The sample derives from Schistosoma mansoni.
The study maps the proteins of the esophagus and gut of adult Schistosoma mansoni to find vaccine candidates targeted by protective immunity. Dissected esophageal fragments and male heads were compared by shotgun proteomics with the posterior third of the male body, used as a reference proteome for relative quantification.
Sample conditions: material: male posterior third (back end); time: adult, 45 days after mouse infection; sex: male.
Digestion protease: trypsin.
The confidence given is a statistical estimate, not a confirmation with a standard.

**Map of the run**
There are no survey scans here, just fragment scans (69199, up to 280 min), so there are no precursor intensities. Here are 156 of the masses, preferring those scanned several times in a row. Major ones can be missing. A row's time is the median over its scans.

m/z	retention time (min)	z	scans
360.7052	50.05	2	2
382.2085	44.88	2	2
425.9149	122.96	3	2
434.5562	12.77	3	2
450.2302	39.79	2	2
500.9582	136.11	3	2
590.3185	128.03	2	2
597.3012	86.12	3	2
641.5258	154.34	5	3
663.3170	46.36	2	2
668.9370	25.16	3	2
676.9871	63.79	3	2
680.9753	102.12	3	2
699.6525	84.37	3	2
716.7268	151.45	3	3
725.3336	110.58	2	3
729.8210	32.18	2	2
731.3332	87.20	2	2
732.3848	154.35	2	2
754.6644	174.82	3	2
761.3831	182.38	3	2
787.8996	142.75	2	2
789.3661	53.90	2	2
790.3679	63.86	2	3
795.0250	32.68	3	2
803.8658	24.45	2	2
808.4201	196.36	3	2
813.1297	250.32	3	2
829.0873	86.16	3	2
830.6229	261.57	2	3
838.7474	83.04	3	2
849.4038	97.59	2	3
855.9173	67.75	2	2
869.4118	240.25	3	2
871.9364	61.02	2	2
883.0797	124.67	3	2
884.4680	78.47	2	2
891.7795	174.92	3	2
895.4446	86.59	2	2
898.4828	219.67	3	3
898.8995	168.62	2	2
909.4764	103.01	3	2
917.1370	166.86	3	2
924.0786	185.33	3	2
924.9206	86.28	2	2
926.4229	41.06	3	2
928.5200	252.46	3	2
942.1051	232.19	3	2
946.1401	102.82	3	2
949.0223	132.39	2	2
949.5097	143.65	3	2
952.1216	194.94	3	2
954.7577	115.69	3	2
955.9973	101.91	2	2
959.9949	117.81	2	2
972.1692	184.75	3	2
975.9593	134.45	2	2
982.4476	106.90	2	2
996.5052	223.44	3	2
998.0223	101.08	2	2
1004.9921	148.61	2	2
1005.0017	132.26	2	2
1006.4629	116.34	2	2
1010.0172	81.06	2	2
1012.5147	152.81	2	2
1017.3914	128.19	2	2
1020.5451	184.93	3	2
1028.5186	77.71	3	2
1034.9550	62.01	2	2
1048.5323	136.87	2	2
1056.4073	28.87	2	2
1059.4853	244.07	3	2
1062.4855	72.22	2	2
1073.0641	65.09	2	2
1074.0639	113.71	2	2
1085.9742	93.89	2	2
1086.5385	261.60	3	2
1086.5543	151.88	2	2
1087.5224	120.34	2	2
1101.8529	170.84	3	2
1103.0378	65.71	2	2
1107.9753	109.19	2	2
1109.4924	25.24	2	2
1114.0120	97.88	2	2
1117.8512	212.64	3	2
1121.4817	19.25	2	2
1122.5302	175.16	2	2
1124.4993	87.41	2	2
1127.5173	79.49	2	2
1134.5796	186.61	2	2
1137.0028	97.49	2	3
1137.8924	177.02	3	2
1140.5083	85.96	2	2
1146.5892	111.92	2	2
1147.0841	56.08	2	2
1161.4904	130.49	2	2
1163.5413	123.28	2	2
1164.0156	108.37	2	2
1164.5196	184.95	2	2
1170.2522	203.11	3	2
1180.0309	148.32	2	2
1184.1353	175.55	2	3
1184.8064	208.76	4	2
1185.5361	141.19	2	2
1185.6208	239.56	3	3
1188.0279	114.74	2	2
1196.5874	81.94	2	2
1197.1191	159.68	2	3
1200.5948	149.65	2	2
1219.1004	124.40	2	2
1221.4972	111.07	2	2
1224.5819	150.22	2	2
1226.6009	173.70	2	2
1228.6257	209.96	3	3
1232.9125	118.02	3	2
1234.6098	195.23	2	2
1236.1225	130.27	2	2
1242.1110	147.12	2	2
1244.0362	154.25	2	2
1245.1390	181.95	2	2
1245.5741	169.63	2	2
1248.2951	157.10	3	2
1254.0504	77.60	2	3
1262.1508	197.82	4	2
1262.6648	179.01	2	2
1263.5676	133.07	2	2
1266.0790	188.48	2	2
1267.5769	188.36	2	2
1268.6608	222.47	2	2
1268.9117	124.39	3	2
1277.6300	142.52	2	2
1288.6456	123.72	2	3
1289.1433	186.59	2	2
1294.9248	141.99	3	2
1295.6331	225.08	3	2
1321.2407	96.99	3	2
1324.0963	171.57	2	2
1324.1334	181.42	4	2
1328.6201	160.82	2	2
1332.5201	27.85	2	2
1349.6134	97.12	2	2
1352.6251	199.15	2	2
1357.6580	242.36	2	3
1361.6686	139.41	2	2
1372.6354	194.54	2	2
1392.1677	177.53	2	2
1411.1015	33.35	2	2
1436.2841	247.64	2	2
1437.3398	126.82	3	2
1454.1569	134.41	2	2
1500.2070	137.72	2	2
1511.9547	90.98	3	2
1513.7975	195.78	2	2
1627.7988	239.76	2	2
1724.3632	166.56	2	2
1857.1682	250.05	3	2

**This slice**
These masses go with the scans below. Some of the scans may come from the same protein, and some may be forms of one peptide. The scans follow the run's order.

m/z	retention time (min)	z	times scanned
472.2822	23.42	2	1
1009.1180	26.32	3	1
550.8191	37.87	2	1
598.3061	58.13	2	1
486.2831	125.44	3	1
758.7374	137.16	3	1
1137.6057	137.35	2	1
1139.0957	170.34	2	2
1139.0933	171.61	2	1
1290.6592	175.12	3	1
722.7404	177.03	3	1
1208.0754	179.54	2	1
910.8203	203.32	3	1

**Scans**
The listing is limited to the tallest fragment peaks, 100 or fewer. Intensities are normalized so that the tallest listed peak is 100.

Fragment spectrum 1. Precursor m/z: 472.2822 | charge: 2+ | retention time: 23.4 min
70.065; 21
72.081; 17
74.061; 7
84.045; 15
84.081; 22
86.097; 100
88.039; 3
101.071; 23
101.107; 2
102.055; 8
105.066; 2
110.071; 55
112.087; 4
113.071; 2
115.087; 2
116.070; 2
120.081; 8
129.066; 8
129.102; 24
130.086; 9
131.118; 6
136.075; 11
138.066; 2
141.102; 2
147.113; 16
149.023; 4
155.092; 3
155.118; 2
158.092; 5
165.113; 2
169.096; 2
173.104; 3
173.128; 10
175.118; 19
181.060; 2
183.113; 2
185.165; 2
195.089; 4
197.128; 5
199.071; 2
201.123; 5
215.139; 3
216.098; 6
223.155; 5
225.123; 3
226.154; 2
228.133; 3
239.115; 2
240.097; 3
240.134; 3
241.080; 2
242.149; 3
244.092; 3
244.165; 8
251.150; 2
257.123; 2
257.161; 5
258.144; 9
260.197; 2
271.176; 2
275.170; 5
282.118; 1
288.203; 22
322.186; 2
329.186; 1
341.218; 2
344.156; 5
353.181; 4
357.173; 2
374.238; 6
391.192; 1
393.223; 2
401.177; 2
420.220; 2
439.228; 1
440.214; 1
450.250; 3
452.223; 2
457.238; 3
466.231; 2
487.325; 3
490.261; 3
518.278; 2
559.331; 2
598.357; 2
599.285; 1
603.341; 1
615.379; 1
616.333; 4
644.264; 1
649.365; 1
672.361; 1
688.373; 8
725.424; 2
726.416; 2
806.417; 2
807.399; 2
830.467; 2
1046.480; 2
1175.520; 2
Peak annotations:
Imm-V	72.081
Imm-Q-NH3	84.045
Imm-K-NH3	84.081
Imm-L/I	86.097
Imm-Q	101.071
Imm-K	101.107
y1-H2O	129.102
y1-NH3	130.086
y1	147.113
a2	173.128
b2-H2O	183.113
b2	201.123
y4(2+)	244.165
y2-H2O	257.161
y2-NH3	258.144
y2	275.170
b3	329.186
internal-QLV	341.218
internal-SQQ	344.156
y3	374.238
b4-H2O	439.228
b4-NH3	440.214
b4	457.238
y4	487.325
y5-NH3	598.357
y5	615.379
y6-NH3	726.416
y7	830.467
Leading candidate: LSQQLVQK [99%]
From: Dihydrolipoamide acetyltransferase component of pyruvate dehydrogenase complex (A0A3Q0KH03)

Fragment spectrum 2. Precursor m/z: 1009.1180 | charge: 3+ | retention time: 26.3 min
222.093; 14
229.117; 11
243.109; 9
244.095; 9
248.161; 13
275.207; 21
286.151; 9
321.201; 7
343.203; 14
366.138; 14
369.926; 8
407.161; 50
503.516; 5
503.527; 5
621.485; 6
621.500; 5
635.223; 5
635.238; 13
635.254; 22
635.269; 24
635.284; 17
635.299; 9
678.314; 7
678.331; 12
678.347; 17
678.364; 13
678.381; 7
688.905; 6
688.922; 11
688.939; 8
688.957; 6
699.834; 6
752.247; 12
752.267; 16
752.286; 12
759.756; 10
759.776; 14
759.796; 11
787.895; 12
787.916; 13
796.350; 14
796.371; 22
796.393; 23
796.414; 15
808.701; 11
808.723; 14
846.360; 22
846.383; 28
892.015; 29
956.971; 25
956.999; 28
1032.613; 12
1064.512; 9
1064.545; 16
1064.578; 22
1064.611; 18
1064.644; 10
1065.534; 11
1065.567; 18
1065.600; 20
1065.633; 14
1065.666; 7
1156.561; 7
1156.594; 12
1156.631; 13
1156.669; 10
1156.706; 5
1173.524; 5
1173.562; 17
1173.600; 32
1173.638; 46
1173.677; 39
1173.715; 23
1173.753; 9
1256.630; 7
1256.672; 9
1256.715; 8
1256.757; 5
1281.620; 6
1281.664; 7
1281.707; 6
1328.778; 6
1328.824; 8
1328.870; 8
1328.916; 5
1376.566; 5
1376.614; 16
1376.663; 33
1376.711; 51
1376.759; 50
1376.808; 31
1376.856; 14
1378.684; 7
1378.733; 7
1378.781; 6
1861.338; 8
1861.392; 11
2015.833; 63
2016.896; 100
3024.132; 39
Peak annotations: no ion series assigned
Leading candidate: no peptide assigned

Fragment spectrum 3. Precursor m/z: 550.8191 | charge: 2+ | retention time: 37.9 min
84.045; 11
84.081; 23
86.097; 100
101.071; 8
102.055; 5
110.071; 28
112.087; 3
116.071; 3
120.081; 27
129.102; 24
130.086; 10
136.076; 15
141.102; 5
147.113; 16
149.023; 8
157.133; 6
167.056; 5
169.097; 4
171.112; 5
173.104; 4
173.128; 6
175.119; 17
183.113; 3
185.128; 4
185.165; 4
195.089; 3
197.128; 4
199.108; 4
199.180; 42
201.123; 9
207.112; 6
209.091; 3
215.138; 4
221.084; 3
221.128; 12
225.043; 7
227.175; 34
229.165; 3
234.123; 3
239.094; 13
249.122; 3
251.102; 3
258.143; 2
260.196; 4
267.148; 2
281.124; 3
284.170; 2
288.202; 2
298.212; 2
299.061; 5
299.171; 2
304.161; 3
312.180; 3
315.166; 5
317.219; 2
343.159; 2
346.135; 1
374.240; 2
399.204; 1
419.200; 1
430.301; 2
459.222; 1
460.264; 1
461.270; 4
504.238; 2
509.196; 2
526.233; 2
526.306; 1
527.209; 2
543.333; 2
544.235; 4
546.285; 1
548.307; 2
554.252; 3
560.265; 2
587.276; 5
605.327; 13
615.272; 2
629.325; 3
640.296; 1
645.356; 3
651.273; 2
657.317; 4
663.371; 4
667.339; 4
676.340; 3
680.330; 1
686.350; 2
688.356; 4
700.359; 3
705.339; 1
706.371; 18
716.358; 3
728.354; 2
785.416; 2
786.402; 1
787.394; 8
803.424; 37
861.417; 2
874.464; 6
Peak annotations:
Imm-K-NH3	84.081
Imm-L/I	86.097
y1-H2O	129.102
y1-NH3	130.086
internal-AP-CO	141.102
y1	147.113
internal-LA-CO	157.133
internal-AP	169.097
internal-PT-CO	171.112
internal-LA	185.128
internal-PT	199.108
a2	199.180
b2	227.175
y2	260.196
b3	298.212
internal-SNI	315.166
internal-PTGS	343.159
internal-GSSN	346.135
y3	374.240
y4	461.270
internal-PTGSSN	544.235
y5	548.307
y6	605.327
y7-H2O	688.356
y7	706.371
y8-H2O	785.416
y8-NH3	786.402
y8	803.424
y9	874.464
Leading candidate: ILAPTGSSNIK [99%]
From: Dihydrolipoamide acetyltransferase component of pyruvate dehydrogenase complex (A0A3Q0KH03)

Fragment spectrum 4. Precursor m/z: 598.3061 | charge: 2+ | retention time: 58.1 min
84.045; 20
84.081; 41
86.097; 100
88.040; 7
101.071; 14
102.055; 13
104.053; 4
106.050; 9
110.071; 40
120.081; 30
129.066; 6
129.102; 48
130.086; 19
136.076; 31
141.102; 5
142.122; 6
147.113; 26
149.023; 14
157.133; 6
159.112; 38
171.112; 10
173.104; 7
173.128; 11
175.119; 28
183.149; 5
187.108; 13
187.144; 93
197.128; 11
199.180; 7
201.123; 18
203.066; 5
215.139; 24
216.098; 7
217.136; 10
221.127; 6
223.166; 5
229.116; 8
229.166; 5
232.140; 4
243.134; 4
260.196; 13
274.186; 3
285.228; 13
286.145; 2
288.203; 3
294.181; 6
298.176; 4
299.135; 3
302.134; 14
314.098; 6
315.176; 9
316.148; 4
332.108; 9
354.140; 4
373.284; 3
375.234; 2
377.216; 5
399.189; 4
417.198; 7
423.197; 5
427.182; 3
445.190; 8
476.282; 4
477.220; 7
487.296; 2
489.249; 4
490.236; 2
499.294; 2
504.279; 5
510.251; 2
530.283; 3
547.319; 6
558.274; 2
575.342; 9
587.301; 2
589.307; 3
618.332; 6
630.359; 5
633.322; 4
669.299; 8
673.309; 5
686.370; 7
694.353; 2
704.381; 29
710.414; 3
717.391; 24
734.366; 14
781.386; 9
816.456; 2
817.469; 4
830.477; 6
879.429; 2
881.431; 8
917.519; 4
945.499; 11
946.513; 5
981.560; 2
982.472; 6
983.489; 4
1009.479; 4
Peak annotations:
Imm-L/I	86.097
Imm-D	88.040
Imm-M	104.053
a2	159.112
y1	175.119
b2	187.108
b3	302.134
internal-DLS	316.148
y3	377.216
y4	476.282
y5	547.319
y6-CH4SO	630.359
y6	694.353
y7-CH4SO	717.391
y7	781.386
y8-CH4SO	830.477
y9-CH4SO	945.499
Leading candidate: SVDLSM[+15.9949]AVTTR [90%]
From: Dihydrolipoamide acetyltransferase component of pyruvate dehydrogenase complex (A0A3Q0KH03)

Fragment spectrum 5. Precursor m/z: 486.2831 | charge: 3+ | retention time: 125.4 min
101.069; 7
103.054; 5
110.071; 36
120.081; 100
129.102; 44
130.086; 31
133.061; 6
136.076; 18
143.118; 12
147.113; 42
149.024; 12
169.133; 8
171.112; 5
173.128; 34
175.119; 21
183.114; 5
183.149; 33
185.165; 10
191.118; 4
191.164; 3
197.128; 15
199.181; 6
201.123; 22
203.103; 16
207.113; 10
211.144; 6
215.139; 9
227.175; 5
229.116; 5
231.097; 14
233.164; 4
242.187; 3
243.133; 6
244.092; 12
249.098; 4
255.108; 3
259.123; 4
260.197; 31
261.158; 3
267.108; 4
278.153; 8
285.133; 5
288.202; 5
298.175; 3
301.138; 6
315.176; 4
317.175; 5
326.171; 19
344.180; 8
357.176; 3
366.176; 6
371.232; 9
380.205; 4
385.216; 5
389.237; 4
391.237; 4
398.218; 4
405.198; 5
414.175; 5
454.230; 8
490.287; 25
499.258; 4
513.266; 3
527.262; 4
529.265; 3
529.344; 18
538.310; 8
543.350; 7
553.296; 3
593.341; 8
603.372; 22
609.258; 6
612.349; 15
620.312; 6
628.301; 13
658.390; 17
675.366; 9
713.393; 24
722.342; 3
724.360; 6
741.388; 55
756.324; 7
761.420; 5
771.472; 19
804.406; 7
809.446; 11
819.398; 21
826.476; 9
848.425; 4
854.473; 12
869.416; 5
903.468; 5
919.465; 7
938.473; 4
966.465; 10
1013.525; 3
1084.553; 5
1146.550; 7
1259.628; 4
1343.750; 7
Peak annotations:
y1-H2O	129.102
y1-NH3	130.086
y1	147.113
a2	201.123
b2	229.116
y2-H2O	242.187
y2	260.197
internal-ITE-H2O	326.171
internal-ITE	344.180
internal-LNE	357.176
y3-H2O	371.232
b3	385.216
y3	389.237
y4	490.287
internal-DRLN	499.258
y5	603.372
b5	612.349
a6	713.393
b6-NH3	724.360
b6	741.388
a7	826.476
b7	854.473
y11	1343.750
Leading candidate: IDRLNELITELK [99%]
From: Dihydrolipoamide acetyltransferase component of pyruvate dehydrogenase complex (A0A3Q0KH03)
Probably mixed in: VPIDQVEHFLMK, charge 3, m/z 485.93; its peaks: b2 197.128, y2 278.153, y3 391.237, b5 553.296, y5 675.366, y6 804.406

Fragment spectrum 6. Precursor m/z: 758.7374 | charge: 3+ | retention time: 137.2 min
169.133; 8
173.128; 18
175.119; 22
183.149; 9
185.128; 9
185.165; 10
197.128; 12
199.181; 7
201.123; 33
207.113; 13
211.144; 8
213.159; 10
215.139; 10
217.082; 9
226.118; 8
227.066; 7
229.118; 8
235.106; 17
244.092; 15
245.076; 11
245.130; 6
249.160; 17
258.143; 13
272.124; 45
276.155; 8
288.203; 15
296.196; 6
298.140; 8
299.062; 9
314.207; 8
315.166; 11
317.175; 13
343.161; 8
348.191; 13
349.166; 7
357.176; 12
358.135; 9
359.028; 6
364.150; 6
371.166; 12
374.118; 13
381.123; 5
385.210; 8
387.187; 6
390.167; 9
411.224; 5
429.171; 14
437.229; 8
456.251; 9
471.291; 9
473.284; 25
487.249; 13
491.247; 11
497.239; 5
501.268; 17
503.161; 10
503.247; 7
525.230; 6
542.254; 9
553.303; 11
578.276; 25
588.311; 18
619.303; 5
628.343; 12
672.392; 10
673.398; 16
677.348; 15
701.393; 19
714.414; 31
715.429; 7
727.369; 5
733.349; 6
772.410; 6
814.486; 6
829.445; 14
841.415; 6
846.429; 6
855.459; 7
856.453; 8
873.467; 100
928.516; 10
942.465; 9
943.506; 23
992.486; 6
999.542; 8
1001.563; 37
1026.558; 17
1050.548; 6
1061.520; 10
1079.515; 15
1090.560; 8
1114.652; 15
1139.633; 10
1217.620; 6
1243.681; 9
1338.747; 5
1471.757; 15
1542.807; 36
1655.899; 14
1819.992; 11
Peak annotations:
y2-H2O	258.143
b3	272.124
y2	276.155
internal-PVV	296.196
internal-LAY	348.191
internal-NEI	357.176
internal-NNE	358.135
b4	385.210
y3-NH3	387.187
internal-ANNE	429.171
y8(2+)	437.229
b5	456.251
y4	491.247
y5	578.276
b6	619.303
y6	677.348
y8-H2O	855.459
y8-NH3	856.453
y8	873.467
y9	1001.563
y10	1114.652
y11	1243.681
y13	1471.757
y14	1542.807
y15	1655.899
Leading candidate: GDVLAYIANNEIKPVVSSQEK [99%]
From: Dihydrolipoamide acetyltransferase component of pyruvate dehydrogenase complex (A0A3Q0KH03)

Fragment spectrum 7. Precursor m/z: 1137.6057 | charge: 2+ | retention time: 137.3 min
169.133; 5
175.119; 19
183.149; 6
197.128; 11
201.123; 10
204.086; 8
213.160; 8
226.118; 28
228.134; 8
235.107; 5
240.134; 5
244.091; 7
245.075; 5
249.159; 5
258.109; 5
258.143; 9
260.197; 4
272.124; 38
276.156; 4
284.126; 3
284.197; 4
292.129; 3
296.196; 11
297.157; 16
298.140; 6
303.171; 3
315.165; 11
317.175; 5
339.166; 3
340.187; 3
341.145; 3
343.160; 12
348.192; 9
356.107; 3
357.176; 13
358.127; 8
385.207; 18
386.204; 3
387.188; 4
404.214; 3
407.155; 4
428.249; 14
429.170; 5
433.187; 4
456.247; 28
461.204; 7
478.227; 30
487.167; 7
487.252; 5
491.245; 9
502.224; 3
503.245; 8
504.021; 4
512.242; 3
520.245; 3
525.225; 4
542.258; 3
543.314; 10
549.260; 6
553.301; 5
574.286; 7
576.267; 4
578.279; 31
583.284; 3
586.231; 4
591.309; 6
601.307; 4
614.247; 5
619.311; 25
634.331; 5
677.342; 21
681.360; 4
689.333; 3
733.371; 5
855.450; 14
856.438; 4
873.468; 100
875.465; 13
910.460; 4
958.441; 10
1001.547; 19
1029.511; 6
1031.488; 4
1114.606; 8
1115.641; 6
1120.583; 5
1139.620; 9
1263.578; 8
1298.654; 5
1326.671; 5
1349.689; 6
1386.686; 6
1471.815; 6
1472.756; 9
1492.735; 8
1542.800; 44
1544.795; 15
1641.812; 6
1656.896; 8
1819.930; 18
Same neutral mass as scan 6, in a different charge state and at about the same time. Recurring here: that scan's b6, y2, y4, y5, y6, y8, y9 and y14.
Peak annotations:
y2-H2O	258.143
b3	272.124
y2	276.156
internal-VLA	284.197
internal-PVV	296.196
internal-NEI-H2O	339.166
internal-LAY	348.192
internal-NEI	357.176
b4	385.207
y3-H2O	386.204
y3-NH3	387.188
y3	404.214
a5	428.249
internal-ANNE	429.170
b5	456.247
y4	491.245
y5	578.279
a6	591.309
b6-H2O	601.307
b6	619.311
y6	677.342
y8-H2O	855.450
y8-NH3	856.438
y8	873.468
y9	1001.547
y14	1542.800
Leading candidate: GDVLAYIANNEIKPVVSSQEK [99%]
From: Dihydrolipoamide acetyltransferase component of pyruvate dehydrogenase complex (A0A3Q0KH03)

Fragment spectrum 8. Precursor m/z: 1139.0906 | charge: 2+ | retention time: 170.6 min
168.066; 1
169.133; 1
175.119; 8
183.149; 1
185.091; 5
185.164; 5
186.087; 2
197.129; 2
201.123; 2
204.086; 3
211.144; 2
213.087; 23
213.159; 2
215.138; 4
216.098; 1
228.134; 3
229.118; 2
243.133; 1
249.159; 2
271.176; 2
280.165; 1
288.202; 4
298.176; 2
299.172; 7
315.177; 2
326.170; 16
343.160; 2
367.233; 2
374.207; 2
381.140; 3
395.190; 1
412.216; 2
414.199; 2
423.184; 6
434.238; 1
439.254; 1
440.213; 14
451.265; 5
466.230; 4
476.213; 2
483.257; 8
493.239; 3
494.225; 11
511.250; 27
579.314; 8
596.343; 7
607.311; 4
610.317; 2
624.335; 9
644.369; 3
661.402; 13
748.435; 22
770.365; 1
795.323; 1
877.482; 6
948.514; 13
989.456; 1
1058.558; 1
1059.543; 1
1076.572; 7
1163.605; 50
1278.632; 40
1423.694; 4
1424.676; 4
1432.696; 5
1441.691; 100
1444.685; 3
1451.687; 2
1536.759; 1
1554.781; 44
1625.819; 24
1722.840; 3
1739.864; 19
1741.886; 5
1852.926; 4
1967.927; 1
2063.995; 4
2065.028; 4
Peak annotations:
internal-VP-CO	169.133
y1	175.119
internal-PI-CO	183.149
internal-SP	185.091
a2	185.164
internal-NA	186.087
internal-VP	197.129
internal-DL-CO	201.123
internal-PI	211.144
internal-PD	213.087
b2	213.159
internal-SQ	216.098
internal-LN	228.134
internal-DL	229.118
y2-NH3	271.176
internal-SPI-H2O	280.165
y2	288.202
internal-SPI	298.176
internal-LNA	299.172
internal-PDL	326.170
internal-DLN	343.160
internal-PIY	374.207
internal-DLNA	414.199
y3-NH3	434.238
internal-PDLN	440.213
y3	451.265
internal-PDLNA	511.250
internal-PDLNAI	624.335
y5-NH3	644.369
y5	661.402
y6	748.435
y7	877.482
y8	948.514
y9-H2O	1058.558
y9-NH3	1059.543
y9	1076.572
y10	1163.605
y11	1278.632
y12-H2O	1423.694
y12-NH3	1424.676
y12	1441.691
y13-H2O	1536.759
y13	1554.781
y14	1625.819
y15-NH3	1722.840
y15	1739.864
y16	1852.926
y18	2065.028
Leading candidate: LVPDLNAIYDSQAESPIYLR [99%]
From: Dihydrolipoamide acetyltransferase component of pyruvate dehydrogenase complex (A0A3Q0KH03)

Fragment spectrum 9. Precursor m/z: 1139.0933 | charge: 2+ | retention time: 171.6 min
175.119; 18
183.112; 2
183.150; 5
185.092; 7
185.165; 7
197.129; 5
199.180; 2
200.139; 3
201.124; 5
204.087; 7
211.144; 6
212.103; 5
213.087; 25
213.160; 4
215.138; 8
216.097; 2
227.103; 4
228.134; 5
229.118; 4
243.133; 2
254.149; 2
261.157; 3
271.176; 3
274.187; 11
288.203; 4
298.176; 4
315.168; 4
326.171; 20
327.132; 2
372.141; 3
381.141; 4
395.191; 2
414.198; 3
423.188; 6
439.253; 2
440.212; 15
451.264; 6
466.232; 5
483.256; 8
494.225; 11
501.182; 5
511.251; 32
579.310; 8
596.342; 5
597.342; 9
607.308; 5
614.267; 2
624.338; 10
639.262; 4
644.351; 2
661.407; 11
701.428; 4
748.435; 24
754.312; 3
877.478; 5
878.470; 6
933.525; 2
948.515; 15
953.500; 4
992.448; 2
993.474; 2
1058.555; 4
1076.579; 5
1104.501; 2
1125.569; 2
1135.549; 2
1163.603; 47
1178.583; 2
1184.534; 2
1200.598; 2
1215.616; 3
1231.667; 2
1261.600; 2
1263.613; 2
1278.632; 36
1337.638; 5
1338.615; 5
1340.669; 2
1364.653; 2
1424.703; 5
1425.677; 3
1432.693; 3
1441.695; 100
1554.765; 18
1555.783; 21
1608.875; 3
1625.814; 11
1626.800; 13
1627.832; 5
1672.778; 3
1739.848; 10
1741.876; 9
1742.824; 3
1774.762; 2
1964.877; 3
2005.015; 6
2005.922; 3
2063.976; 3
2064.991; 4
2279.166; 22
Same precursor as scan 8. Recurring here: scan 8's y7, y8, y9, y10, y11, y12, y14 and y15.
Peak annotations:
y1	175.119
internal-PI-CO	183.150
internal-SP	185.092
a2	185.165
internal-VP	197.129
internal-LN-CO	200.139
internal-DL-CO	201.124
internal-PI	211.144
internal-PD	213.087
b2	213.160
internal-SQ	216.097
internal-LN	228.134
internal-DL	229.118
y2-NH3	271.176
y2	288.203
internal-SPI	298.176
internal-PDL	326.171
internal-DLNA	414.198
internal-PDLN	440.212
y3	451.264
internal-PDLNA	511.251
internal-PDLNAI	624.338
y5	661.407
y6	748.435
y7	877.478
y8	948.515
y9-H2O	1058.555
y9	1076.579
y10	1163.603
y11-NH3	1261.600
y11	1278.632
y12	1441.695
y14	1625.814
y15	1739.848
Leading candidate: LVPDLNAIYDSQAESPIYLR [99%]
From: Dihydrolipoamide acetyltransferase component of pyruvate dehydrogenase complex (A0A3Q0KH03)

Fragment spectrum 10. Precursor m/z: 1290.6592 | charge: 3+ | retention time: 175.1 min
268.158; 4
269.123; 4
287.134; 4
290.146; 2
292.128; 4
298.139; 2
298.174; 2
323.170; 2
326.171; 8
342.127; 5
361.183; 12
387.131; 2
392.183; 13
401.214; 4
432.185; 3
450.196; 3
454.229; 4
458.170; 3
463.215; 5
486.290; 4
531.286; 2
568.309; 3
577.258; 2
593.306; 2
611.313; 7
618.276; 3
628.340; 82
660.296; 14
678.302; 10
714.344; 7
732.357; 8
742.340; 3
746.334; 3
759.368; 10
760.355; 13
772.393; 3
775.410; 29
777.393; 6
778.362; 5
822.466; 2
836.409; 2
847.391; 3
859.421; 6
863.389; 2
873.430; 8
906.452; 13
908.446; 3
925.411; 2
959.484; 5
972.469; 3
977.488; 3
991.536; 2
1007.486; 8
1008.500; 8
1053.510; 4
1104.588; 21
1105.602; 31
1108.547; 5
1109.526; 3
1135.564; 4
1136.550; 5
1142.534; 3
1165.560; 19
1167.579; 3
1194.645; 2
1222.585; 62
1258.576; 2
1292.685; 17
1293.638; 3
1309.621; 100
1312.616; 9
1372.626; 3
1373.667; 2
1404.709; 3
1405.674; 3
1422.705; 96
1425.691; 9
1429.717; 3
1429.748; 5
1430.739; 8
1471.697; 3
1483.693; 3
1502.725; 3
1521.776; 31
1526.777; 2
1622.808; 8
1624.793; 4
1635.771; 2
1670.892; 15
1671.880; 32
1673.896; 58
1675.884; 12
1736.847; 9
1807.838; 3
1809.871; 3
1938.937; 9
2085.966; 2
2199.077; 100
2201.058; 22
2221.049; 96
Peak annotations: no ion series assigned
Leading candidate: unassigned

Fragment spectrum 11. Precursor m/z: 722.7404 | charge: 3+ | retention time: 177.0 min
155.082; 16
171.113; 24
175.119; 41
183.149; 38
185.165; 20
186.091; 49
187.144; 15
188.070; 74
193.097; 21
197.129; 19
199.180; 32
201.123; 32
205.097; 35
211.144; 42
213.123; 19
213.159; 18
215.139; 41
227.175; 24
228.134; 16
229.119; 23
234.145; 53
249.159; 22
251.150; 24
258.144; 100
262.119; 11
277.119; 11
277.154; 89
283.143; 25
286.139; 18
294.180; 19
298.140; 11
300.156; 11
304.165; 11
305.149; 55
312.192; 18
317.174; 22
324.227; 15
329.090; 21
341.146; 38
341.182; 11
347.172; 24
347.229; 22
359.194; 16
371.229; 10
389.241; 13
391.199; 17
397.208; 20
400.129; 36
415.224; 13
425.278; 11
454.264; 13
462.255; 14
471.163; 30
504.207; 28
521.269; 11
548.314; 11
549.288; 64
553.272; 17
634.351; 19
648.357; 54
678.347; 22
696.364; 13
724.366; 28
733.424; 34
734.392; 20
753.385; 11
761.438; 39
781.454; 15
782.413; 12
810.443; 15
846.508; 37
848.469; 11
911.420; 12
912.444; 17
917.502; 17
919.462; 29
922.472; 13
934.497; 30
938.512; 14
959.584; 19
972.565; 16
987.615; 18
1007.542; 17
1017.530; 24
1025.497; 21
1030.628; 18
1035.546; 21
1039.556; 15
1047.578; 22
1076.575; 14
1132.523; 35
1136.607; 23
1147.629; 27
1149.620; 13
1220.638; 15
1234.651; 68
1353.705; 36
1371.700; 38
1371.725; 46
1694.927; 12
Peak annotations:
y2	234.145
b3	258.144
internal-LTP-H2O	294.180
internal-LTP	312.192
internal-PIL	324.227
y3	347.229
b4	371.229
internal-LLTP	425.278
b5-H2O	454.264
y4	462.255
internal-PILHS	548.314
y5	549.288
y6	648.357
y14-NH3(2+)	734.392
y7	761.438
y10	1076.575
y11	1147.629
y12	1234.651
y13-H2O	1353.705
y13	1371.700
y16	1694.927
Leading candidate: SGLLTPILHSADSLIVSDISK [99%]
From: Dihydrolipoamide acetyltransferase component of pyruvate dehydrogenase complex (A0A3Q0KH03)

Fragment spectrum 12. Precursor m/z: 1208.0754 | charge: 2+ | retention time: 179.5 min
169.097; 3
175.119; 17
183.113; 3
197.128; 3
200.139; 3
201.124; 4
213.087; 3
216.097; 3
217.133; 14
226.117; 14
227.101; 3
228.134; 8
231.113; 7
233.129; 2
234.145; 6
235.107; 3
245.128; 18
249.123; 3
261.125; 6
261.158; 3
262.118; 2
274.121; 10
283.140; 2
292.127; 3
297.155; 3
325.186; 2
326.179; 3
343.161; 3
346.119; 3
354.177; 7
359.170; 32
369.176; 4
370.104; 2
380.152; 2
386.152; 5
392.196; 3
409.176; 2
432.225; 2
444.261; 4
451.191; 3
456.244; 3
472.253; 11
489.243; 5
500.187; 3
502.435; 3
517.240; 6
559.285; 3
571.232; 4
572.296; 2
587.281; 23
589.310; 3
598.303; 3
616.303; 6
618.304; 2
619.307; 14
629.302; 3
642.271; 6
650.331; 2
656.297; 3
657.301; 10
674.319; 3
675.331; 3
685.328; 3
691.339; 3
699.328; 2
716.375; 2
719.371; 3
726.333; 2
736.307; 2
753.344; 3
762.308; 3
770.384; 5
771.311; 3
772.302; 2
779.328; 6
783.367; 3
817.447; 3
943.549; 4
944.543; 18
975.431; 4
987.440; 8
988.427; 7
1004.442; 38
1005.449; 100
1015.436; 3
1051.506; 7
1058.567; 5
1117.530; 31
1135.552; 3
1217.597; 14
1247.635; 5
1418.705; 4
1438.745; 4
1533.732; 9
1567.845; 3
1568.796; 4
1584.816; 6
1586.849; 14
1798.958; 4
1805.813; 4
Peak annotations: no ion series assigned
Leading candidate: unidentified
A peptide near this m/z would explain some peaks: GPAGAYVVNPGSVWNGPELLSSLK, charge 2, m/z 1206.63; its peaks: b3 226.117, b4 283.140, b5 354.177, b6 517.240, y9 943.549

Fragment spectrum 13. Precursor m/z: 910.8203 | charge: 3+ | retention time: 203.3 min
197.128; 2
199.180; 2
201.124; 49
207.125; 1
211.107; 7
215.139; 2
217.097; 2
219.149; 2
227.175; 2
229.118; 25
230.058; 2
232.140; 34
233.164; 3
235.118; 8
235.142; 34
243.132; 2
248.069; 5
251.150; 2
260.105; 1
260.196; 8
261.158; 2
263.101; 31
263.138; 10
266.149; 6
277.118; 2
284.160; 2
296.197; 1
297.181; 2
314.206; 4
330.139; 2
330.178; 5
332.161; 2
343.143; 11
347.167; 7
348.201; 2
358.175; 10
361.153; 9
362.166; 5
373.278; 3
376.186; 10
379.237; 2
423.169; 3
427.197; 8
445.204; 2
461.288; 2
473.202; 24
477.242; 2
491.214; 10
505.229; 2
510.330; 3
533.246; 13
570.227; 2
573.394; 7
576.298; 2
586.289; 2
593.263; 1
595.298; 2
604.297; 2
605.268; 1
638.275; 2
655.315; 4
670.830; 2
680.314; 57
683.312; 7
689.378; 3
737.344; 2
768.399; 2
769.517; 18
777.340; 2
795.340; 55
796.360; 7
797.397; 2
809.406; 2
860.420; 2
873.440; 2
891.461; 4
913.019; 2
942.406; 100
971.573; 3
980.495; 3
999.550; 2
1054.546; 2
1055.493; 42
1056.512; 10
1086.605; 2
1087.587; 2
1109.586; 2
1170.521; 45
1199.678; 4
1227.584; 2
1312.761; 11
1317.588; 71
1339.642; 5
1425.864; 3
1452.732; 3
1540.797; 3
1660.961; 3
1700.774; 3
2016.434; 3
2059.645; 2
Peak annotations:
a2	235.142
y2	260.196
b2	263.138
y3	373.278
b3	423.169
y5	573.394
b5-H2O	605.268
y7	769.517
y9	971.573
y10	1086.605
y11	1199.678
y12	1312.761
y13	1425.864
Leading candidate: YVC[+57.0215]SLLGDYPHLLLDSDPVSLLLK [90%]
From: Dihydrolipoamide acetyltransferase component of pyruvate dehydrogenase complex (A0A3Q0KH03)

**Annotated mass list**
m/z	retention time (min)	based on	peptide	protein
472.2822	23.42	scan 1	LSQQLVQK	Dihydrolipoamide acetyltransferase component of pyruvate dehydrogenase complex (A0A3Q0KH03)
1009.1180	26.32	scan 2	unknown	-
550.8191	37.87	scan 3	ILAPTGSSNIK	Dihydrolipoamide acetyltransferase component of pyruvate dehydrogenase complex (A0A3Q0KH03)
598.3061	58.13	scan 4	SVDLSM[+15.9949]AVTTR	Dihydrolipoamide acetyltransferase component of pyruvate dehydrogenase complex (A0A3Q0KH03)
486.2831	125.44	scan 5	IDRLNELITELK	Dihydrolipoamide acetyltransferase component of pyruvate dehydrogenase complex (A0A3Q0KH03)
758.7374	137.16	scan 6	GDVLAYIANNEIKPVVSSQEK	Dihydrolipoamide acetyltransferase component of pyruvate dehydrogenase complex (A0A3Q0KH03)
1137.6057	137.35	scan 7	GDVLAYIANNEIKPVVSSQEK	Dihydrolipoamide acetyltransferase component of pyruvate dehydrogenase complex (A0A3Q0KH03)
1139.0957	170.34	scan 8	LVPDLNAIYDSQAESPIYLR	Dihydrolipoamide acetyltransferase component of pyruvate dehydrogenase complex (A0A3Q0KH03)
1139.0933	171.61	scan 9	LVPDLNAIYDSQAESPIYLR	Dihydrolipoamide acetyltransferase component of pyruvate dehydrogenase complex (A0A3Q0KH03)
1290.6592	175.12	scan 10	unknown	-
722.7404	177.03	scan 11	SGLLTPILHSADSLIVSDISK	Dihydrolipoamide acetyltransferase component of pyruvate dehydrogenase complex (A0A3Q0KH03)
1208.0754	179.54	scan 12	unknown	-
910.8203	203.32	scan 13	YVC[+57.0215]SLLGDYPHLLLDSDPVSLLLK	Dihydrolipoamide acetyltransferase component of pyruvate dehydrogenase complex (A0A3Q0KH03)

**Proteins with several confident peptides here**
- Scans 1, 3, 4, 5, 6, 7, 8, 9, 11 and 13: 8 peptides of Dihydrolipoamide acetyltransferase component of pyruvate dehydrogenase complex (A0A3Q0KH03). These scans cover residues 83-93, 178-198, 249-260, 283-342 and 431-454 of its 483 residues.